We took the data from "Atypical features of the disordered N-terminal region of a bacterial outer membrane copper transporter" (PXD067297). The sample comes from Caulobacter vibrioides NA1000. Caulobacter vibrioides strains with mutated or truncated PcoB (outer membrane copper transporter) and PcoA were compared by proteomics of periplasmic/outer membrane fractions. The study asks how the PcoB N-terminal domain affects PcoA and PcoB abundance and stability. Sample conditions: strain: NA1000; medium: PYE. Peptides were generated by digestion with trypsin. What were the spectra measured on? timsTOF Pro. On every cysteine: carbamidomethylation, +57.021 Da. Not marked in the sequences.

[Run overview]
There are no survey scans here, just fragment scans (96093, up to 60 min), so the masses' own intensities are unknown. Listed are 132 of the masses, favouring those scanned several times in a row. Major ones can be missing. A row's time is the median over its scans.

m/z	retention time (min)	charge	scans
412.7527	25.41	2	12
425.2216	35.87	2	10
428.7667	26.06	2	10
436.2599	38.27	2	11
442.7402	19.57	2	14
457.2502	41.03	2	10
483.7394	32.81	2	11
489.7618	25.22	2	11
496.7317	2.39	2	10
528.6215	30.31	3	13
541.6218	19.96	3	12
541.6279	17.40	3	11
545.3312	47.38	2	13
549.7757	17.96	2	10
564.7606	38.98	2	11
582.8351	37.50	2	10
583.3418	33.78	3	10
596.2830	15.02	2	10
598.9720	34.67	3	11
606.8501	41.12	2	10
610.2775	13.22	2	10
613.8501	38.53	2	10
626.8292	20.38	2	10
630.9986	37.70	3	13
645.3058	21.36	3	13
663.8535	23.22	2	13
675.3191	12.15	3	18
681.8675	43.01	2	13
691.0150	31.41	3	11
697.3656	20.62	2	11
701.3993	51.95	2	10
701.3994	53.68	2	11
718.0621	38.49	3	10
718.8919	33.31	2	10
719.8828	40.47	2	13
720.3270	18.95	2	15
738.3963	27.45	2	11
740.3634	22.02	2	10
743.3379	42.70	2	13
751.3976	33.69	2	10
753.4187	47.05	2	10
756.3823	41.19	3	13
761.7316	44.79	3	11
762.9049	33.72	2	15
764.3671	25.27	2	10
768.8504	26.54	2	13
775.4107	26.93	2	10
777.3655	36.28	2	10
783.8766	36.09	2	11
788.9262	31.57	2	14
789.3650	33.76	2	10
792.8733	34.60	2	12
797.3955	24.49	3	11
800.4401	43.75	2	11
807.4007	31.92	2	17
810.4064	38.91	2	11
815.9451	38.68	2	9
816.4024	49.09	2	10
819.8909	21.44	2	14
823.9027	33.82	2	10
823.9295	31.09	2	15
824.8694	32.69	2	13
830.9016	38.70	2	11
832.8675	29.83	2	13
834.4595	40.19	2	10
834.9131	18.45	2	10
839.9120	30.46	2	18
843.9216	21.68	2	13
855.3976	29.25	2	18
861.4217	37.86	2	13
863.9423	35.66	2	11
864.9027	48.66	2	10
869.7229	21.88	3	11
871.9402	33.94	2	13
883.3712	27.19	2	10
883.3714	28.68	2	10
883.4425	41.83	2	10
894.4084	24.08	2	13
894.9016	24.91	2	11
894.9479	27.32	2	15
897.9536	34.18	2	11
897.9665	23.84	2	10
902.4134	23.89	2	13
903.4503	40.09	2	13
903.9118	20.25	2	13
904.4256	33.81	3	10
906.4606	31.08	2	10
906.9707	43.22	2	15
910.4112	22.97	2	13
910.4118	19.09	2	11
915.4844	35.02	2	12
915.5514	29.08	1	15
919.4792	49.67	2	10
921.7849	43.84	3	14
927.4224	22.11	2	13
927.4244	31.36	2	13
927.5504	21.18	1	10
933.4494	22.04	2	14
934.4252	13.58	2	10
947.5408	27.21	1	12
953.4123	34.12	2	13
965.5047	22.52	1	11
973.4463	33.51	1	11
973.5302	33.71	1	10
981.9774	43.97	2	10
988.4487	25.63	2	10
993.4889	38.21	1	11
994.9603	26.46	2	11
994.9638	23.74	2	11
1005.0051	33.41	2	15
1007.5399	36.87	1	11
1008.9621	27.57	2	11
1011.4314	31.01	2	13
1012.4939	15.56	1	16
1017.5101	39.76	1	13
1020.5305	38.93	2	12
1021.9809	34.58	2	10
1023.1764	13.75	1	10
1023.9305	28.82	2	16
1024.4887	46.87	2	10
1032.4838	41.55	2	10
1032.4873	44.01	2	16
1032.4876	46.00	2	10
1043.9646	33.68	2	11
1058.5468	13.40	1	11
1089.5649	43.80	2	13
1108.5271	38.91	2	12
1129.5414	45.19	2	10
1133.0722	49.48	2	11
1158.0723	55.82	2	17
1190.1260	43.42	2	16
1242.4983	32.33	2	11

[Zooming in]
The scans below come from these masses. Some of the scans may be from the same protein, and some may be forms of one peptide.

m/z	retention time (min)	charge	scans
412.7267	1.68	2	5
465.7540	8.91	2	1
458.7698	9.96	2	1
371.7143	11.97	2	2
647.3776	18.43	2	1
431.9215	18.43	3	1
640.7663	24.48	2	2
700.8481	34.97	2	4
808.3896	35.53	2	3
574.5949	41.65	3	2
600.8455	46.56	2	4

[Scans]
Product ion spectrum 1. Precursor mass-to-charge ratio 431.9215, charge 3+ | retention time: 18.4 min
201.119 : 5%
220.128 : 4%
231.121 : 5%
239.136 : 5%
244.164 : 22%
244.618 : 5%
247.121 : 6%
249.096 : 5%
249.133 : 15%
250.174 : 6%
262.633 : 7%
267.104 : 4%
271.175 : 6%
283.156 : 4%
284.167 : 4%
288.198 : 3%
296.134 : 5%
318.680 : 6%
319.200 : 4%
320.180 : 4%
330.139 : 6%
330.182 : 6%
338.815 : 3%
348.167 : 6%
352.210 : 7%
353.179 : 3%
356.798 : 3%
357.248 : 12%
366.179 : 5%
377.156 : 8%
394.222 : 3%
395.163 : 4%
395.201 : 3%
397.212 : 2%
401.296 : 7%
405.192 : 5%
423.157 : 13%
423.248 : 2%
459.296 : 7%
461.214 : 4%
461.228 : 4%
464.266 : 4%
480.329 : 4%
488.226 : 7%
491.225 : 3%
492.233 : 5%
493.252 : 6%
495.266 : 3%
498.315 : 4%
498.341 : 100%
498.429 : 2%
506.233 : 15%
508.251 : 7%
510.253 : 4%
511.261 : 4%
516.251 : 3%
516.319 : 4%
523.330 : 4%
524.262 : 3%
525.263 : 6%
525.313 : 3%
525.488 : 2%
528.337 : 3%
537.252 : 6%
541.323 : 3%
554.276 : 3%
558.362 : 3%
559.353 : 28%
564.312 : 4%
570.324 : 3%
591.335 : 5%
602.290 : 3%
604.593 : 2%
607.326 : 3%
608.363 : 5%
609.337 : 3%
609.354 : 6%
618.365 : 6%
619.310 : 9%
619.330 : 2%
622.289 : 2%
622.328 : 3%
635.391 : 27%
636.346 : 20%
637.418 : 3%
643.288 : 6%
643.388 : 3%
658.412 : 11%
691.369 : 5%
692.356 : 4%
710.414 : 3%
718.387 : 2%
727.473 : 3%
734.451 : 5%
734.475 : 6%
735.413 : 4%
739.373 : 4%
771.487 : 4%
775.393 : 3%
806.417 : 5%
Fragment annotation:
244.16 y2 +PK
357.25 y3 +L
559.35 y5 +TT
658.41 y6 +V
771.49 y7 +I
395.20 b3 +KHE
636.35 b5 +QI
318.68 b5++
735.41 b6 +V
271.18 y5-H2O++
249.13 b2-NH3
506.23 b4-NH3
619.33 b5-NH3
718.39 b6-NH3
508.25 int(HEQI)
Plausible peptides:
  KHEQIVTTLPK 98%
From: Large ribosomal subunit protein bL17 (rplQ, B8H4G0)

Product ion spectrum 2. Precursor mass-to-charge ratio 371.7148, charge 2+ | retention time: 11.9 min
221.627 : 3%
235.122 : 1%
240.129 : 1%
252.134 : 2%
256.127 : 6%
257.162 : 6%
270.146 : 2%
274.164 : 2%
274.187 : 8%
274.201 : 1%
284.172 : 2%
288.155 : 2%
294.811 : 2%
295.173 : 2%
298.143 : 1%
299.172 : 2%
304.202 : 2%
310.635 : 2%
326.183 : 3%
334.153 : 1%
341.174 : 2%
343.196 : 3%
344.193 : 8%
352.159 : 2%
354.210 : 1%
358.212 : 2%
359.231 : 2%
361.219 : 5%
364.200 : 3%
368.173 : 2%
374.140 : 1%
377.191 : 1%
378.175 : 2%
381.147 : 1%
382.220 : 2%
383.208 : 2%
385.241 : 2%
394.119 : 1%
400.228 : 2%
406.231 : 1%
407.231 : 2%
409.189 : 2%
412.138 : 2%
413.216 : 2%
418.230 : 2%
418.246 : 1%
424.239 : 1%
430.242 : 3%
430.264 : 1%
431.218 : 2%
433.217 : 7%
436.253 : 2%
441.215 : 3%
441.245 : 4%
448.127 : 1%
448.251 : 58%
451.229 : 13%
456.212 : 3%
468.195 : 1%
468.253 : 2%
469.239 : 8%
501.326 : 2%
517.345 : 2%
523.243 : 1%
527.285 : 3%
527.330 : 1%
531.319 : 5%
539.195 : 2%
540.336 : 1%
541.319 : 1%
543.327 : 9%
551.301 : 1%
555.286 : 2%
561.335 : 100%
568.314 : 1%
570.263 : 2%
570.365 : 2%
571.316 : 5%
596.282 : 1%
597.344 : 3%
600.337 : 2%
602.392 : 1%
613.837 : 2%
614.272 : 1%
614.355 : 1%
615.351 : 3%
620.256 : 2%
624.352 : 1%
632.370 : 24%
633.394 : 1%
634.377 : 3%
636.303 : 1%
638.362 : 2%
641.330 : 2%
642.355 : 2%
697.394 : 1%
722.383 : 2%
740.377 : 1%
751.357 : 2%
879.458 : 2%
Fragment annotation: nothing assigned
Plausible peptides: not identified

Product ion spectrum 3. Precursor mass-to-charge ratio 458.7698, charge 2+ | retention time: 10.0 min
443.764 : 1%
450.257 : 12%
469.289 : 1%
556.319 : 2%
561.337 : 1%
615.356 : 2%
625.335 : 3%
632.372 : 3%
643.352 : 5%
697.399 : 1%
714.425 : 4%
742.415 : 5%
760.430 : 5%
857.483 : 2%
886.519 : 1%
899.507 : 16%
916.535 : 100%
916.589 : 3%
Fragment annotation:
561.34 y5
632.37 y6 +A
760.43 y7 +Q
469.29 b4
556.32 b5 +S
643.35 b6 +S
742.42 b7 +V
625.34 b6-H2O
615.36 a6
714.43 a7
450.26 parent-NH3++
916.54 parent
Plausible peptides:
  RQAISSVR 99%
From: Large ribosomal subunit protein bL17 (rplQ, B8H4G0)

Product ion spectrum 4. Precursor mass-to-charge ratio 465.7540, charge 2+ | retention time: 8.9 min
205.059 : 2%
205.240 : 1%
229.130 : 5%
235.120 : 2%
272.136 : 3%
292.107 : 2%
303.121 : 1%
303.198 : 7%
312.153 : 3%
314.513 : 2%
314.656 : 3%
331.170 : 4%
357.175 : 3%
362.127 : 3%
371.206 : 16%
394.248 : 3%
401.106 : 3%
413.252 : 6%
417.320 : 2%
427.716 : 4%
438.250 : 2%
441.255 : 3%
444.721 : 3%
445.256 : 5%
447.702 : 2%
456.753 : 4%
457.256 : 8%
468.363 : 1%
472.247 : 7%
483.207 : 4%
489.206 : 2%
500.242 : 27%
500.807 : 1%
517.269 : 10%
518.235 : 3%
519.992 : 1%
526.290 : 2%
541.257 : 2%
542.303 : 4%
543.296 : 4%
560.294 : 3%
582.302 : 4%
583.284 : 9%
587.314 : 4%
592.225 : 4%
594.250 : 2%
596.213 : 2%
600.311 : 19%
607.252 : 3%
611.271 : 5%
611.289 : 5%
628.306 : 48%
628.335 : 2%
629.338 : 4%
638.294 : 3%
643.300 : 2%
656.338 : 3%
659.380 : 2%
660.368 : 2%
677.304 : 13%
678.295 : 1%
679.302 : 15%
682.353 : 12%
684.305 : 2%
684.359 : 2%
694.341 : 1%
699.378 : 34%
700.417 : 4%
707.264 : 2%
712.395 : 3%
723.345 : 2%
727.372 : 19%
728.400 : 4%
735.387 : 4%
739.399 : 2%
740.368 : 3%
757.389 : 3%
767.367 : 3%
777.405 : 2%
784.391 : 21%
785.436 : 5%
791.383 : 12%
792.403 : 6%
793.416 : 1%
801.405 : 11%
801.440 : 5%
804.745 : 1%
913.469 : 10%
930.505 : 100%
Fragment annotation:
303.20 y3 +VGK
560.29 y5 +EQ
659.38 y6 +V
272.14 b2 +RD
371.21 b3 +V
500.24 b4 +E
628.31 b5 +Q
314.66 b5++
727.37 b6 +V
784.39 b7 +G
413.25 y4-H2O
542.30 y5-H2O
611.27 b5-NH3
767.37 b7-NH3
600.31 a5
699.38 a6
456.75 parent-H2O++
930.51 parent
357.18 int(VEQ)
Plausible peptides:
  RDVEQVGK 95%
From: Large ribosomal subunit protein bL17 (rplQ, B8H4G0)

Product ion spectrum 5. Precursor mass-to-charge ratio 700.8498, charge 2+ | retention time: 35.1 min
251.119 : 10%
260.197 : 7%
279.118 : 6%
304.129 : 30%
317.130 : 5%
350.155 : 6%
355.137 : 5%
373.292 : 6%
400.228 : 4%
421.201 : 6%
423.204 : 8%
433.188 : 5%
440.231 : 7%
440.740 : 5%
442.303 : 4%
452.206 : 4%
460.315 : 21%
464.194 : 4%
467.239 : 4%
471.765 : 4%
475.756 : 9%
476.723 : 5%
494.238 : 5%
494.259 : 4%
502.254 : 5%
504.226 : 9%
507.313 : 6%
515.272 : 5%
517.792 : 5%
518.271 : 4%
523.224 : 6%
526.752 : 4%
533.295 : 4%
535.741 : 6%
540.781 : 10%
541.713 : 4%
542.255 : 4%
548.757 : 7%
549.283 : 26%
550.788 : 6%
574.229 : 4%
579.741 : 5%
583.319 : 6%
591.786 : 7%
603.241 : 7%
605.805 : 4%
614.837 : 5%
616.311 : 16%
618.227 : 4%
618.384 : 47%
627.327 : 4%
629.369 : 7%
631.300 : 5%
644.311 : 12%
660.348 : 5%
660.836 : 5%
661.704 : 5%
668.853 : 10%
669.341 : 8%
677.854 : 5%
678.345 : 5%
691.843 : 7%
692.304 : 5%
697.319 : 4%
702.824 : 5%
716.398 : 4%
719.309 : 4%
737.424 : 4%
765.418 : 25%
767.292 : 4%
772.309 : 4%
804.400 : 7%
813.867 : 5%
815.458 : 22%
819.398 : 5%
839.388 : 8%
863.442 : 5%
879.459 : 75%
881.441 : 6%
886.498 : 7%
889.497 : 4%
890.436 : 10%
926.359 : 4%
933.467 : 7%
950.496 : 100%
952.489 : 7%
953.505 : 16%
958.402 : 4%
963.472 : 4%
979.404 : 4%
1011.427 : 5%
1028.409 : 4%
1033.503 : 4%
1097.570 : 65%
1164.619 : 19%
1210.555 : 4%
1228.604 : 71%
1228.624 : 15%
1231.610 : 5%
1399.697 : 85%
Fragment annotation:
260.20 y2 +IK
460.32 y4 +SL
618.38 y6 +SA
765.42 y7 +M[Oxidation]
879.46 y8 +N
440.23 y8++
950.50 y9 +A
475.76 y9++
1097.57 y10 +F
549.28 y10++
1228.60 y11 +M
304.13 b3 +TAM
1028.41 b10
442.30 y4-H2O
815.46 y8-CH4SO
886.50 y9-CH4SO
933.47 y9-NH3
467.24 y9-NH3++
540.78 y10-NH3++
605.81 y11-H2O++
433.19 b4-H2O
504.23 b5-H2O
668.85 parent-CH4SO++
691.84 parent-H2O++
251.12 int(MF-CO)
279.12 int(MF)
350.16 int(AMF)
464.19 int(MFAN)
Plausible peptides:
  TAMFANM[Oxidation]SASLIK 99%
From: Large ribosomal subunit protein bL17 (rplQ, B8H4G0)

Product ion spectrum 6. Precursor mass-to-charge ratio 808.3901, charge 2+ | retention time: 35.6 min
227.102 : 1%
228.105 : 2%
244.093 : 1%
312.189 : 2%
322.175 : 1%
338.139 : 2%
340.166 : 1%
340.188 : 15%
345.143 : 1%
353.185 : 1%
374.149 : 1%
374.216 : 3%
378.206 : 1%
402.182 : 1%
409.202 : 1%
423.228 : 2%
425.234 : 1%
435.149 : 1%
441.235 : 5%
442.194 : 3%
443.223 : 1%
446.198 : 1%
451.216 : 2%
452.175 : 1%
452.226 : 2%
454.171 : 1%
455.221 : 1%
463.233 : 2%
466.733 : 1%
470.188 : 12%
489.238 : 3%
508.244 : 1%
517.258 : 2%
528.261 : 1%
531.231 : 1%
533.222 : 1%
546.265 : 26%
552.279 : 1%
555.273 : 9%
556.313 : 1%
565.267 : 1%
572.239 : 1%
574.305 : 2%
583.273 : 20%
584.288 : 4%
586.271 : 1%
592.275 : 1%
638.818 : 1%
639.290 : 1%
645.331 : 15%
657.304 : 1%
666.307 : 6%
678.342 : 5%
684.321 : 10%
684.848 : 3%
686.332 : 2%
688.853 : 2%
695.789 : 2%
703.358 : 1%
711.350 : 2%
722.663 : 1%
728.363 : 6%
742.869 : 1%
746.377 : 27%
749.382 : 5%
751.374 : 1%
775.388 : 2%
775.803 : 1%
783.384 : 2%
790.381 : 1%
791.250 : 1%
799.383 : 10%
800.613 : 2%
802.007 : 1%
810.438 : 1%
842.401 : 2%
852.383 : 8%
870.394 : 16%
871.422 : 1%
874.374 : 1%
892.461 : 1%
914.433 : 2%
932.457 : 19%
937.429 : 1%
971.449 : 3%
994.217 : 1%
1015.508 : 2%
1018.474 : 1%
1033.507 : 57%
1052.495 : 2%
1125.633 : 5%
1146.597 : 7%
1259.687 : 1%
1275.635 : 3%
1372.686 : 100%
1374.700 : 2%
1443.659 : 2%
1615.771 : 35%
Fragment annotation:
374.22 y3 +AQR
489.24 y4 +D
546.27 y5 +G
645.33 y6 +V
746.38 y7 +T
932.46 y8 +W
466.73 y8++
1033.51 y9 +T
517.26 y9++
1146.60 y10 +I
1275.64 y11 +E
1372.69 y12 +P
751.37 y13++ +E
244.09 b3 +GGE
470.19 b5 +PE
583.27 b6 +I
684.32 b7 +T
870.39 b8 +W
971.45 b9 +T
728.36 y7-H2O
452.18 b5-H2O
565.27 b6-H2O
666.31 b7-H2O
852.38 b8-H2O
1052.50 b10-H2O
442.19 a5
842.40 a8
799.38 parent-H2O++
1615.77 parent
227.10 int(EP)
322.18 int(PEI-H2O)
340.19 int(PEI)
441.24 int(PEIT)
Plausible peptides:
  GGEPEITWTVGDAQR 99%
From: Ubiquinone/menaquinone biosynthesis C-methyltransferase UbiE (ubiE, B8GVY5)

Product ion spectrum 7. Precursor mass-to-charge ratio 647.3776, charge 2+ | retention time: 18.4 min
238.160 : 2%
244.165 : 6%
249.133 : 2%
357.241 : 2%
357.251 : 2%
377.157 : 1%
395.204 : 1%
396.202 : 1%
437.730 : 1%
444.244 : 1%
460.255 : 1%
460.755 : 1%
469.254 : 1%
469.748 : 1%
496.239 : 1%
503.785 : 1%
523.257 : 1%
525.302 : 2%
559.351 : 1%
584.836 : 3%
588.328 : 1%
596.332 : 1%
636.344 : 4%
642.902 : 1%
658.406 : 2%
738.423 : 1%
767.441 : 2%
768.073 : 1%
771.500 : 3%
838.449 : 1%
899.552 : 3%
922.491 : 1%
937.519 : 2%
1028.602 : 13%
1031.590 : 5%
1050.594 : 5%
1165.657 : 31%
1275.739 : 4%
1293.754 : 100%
The same neutral mass as scan 1, in a different charge state and at about the same time. The peaks in common include that scan's b3, b5, y2, y3, y5, y6 and y7.
Fragment annotation:
244.17 y2 +PK
357.25 y3 +L
559.35 y5 +TT
658.41 y6 +V
771.50 y7 +I
899.55 y8 +Q
1028.60 y9 +E
1165.66 y10 +H
395.20 b3 +KHE
523.26 b4 +Q
636.34 b5 +I
937.52 b8 +VTT
469.25 b8++
1050.59 b9 +L
249.13 b2-NH3
460.26 b8-H2O++
1293.75 parent
460.76 b8-H2O++ iso1
Plausible peptides:
  KHEQIVTTLPK 99%
From: Large ribosomal subunit protein bL17 (rplQ, B8H4G0)

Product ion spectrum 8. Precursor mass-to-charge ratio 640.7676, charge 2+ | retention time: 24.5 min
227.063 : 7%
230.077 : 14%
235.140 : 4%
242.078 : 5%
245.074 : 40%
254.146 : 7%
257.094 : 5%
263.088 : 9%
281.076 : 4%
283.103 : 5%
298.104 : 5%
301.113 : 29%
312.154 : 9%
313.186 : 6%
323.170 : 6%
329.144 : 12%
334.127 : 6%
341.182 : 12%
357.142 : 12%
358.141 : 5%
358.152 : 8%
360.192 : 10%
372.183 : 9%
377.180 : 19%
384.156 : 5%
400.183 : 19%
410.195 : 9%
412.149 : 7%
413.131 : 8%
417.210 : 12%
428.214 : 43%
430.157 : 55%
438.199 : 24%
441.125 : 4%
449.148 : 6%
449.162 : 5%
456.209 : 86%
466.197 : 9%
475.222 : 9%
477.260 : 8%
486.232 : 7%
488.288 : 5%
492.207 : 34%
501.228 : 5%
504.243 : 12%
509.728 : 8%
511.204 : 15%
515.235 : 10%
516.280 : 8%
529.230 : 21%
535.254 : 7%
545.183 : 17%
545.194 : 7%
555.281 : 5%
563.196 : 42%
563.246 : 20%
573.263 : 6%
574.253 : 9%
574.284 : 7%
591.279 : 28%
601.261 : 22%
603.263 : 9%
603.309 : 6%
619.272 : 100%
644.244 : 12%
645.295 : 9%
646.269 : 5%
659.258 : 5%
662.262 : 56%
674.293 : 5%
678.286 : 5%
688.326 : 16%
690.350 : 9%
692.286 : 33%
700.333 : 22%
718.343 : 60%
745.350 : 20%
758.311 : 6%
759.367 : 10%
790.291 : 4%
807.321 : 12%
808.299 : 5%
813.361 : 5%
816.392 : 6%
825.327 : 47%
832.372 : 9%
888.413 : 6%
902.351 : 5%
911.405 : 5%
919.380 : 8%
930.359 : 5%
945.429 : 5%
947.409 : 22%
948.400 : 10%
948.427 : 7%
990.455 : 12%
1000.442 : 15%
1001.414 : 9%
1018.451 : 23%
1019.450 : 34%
Fragment annotation:
263.09 y2 +ED
334.13 y3 +A
449.15 y4 +D
563.20 y5 +N
662.26 y6 +V
825.33 y7 +Y
357.14 b4
456.21 b5 +V
619.27 b6 +Y
718.34 b7 +V
832.37 b8 +N
947.41 b9 +D
1018.45 b10 +A
245.07 y2-H2O
545.18 y5-H2O
644.24 y6-H2O
807.32 y7-H2O
808.30 y7-NH3
242.08 b3-H2O
438.20 b5-H2O
601.26 b6-H2O
700.33 b7-H2O
1000.44 b10-H2O
1001.41 b10-NH3
329.14 a4
428.21 a5
591.28 a6
690.35 a7
990.46 a10
230.08 int(ND)
301.11 int(NDA)
341.18 int(SGPV)
360.19 int(PVY)
377.18 int(YVN)
400.18 int(VNDA)
430.16 int(NDAE)
492.21 int(YVND)
688.33 int(PVYVND)
Plausible peptides:
  DSGPVYVNDAED 99%
From: Large ribosomal subunit protein bL17 (rplQ, B8H4G0)

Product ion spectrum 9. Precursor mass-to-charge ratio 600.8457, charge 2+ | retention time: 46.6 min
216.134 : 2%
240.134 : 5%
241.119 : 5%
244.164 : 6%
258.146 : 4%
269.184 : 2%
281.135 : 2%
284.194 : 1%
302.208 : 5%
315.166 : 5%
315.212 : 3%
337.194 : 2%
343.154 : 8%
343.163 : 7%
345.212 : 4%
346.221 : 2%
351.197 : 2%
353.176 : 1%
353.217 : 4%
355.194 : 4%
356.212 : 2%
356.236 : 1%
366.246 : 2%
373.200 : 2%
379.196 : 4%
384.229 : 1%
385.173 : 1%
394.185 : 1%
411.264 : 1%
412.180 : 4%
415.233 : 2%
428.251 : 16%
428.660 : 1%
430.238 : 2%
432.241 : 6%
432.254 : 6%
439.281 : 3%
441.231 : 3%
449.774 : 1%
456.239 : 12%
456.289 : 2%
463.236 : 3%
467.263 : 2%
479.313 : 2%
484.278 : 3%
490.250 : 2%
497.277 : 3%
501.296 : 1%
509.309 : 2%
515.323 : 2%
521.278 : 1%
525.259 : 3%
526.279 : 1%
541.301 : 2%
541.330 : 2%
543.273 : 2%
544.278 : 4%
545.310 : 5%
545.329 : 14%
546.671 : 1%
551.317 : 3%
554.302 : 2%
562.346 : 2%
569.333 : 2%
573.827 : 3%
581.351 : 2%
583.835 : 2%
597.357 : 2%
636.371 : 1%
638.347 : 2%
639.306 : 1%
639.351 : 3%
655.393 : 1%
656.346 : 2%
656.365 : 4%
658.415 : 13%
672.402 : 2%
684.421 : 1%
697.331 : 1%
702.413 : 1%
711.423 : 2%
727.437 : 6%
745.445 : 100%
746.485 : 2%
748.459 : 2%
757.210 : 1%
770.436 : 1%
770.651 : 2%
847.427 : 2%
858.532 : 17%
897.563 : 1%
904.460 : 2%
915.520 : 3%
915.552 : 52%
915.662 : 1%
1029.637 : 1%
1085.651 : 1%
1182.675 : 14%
Fragment annotation: nothing assigned
Plausible peptides: no reliable match

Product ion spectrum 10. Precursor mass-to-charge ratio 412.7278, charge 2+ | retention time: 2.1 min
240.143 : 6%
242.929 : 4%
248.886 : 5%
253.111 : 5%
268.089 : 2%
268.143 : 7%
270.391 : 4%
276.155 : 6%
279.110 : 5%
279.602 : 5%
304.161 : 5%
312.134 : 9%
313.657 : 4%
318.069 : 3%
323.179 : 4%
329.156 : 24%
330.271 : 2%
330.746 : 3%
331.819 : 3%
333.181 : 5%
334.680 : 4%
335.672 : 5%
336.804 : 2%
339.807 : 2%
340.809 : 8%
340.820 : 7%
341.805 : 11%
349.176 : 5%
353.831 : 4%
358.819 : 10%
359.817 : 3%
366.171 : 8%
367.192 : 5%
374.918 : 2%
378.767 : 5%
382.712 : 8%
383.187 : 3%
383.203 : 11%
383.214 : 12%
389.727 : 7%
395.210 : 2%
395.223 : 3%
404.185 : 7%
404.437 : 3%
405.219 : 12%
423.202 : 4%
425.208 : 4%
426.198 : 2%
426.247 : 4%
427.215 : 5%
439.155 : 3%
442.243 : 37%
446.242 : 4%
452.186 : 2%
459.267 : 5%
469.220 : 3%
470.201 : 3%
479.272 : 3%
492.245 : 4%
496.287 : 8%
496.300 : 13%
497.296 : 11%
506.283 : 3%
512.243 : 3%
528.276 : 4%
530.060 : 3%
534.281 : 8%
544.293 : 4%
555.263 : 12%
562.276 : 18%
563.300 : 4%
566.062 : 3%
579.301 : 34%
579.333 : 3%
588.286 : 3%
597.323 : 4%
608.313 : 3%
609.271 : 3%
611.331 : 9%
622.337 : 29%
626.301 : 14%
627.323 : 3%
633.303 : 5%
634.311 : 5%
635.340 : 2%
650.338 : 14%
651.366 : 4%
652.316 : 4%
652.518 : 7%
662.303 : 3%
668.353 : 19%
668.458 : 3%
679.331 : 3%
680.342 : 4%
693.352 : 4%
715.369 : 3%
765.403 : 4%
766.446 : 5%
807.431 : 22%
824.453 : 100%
Fragment annotation:
383.21 y3 +HAR
496.30 y4 +L
611.33 y5 +D
668.35 y6 +G
334.68 y6++
329.16 b3 +RGD
442.24 b4 +L
579.30 b5 +H
650.34 b6 +A
479.27 y4-NH3
240.14 y4-NH3++
312.13 b3-NH3
425.21 b4-NH3
562.28 b5-NH3
633.30 b6-NH3
824.45 parent
423.20 int(GDLH)
Plausible peptides:
  RGDLHAR 99%
From: Large ribosomal subunit protein bL17 (rplQ, B8H4G0)

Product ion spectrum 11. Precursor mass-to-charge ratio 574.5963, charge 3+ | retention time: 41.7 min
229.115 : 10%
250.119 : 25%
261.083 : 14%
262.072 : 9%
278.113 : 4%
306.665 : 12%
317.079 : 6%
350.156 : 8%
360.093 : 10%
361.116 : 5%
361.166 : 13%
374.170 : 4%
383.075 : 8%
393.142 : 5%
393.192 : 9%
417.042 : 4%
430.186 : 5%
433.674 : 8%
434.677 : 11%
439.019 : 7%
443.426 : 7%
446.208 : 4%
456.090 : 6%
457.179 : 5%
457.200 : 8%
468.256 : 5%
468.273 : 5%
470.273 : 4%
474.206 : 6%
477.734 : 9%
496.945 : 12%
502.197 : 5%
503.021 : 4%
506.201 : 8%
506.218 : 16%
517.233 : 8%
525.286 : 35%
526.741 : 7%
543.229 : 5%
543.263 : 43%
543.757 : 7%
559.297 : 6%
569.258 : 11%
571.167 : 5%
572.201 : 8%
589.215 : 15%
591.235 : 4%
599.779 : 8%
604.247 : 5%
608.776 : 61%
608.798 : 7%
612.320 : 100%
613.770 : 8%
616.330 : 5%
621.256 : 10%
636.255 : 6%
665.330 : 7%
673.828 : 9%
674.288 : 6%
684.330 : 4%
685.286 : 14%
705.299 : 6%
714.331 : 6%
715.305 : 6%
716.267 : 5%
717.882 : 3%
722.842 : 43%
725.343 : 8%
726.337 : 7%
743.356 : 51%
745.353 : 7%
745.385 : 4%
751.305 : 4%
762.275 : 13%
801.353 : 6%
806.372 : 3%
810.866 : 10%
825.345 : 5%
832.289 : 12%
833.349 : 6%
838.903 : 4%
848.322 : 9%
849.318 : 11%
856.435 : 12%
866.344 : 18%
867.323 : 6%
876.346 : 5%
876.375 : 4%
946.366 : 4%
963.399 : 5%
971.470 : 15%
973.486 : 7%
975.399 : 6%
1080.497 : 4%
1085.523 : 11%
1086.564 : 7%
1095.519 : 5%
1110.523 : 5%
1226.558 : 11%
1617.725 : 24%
Fragment annotation:
468.27 y4
525.29 y5 +G
612.32 y6 +S
306.67 y6++
743.36 y7 +M
856.44 y8 +L
971.47 y9 +D
1085.52 y10 +N
543.26 y10++
608.78 y11++ +M
665.33 y12++ +I
722.84 y13++ +D
278.11 b2 +NY
393.14 b3 +D
506.22 b4 +I
751.31 b6 +MN
866.34 b7 +D
725.34 y7-H2O
726.34 y7-NH3
477.73 y9-NH3++
599.78 y11-H2O++
714.33 y13-NH3++
261.08 b2-NH3
848.32 b7-H2O
849.32 b7-NH3
250.12 a2
361.12 int(MND)
Plausible peptides:
  NYDIMNDLMSGGVHR 99%
From: Ubiquinone/menaquinone biosynthesis C-methyltransferase UbiE (ubiE, B8GVY5)

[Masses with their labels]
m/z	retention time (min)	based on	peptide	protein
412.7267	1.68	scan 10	RGDLHAR	rplQ
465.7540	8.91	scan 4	RDVEQVGK	rplQ
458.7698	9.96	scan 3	RQAISSVR	rplQ
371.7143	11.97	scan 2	unknown	-
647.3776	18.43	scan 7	KHEQIVTTLPK	rplQ
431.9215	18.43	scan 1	KHEQIVTTLPK	rplQ
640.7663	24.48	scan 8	DSGPVYVNDAED	rplQ
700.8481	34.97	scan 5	TAMFANM[Oxidation]SASLIK	rplQ
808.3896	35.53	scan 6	GGEPEITWTVGDAQR	ubiE
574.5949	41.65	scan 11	NYDIMNDLMSGGVHR	ubiE
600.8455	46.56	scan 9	unknown	-

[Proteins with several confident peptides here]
- Scans 1, 3, 4, 5, 7, 8 and 10: 6 peptides of Large ribosomal subunit protein bL17 (rplQ, B8H4G0). These scans cover residues 18-40, 57-78 and 126-137 of its 137 residues.
- Scans 6 and 11: 2 peptides of Ubiquinone/menaquinone biosynthesis C-methyltransferase UbiE (ubiE, B8GVY5). These scans cover residues 32-46 and 113-127 of its 252 residues.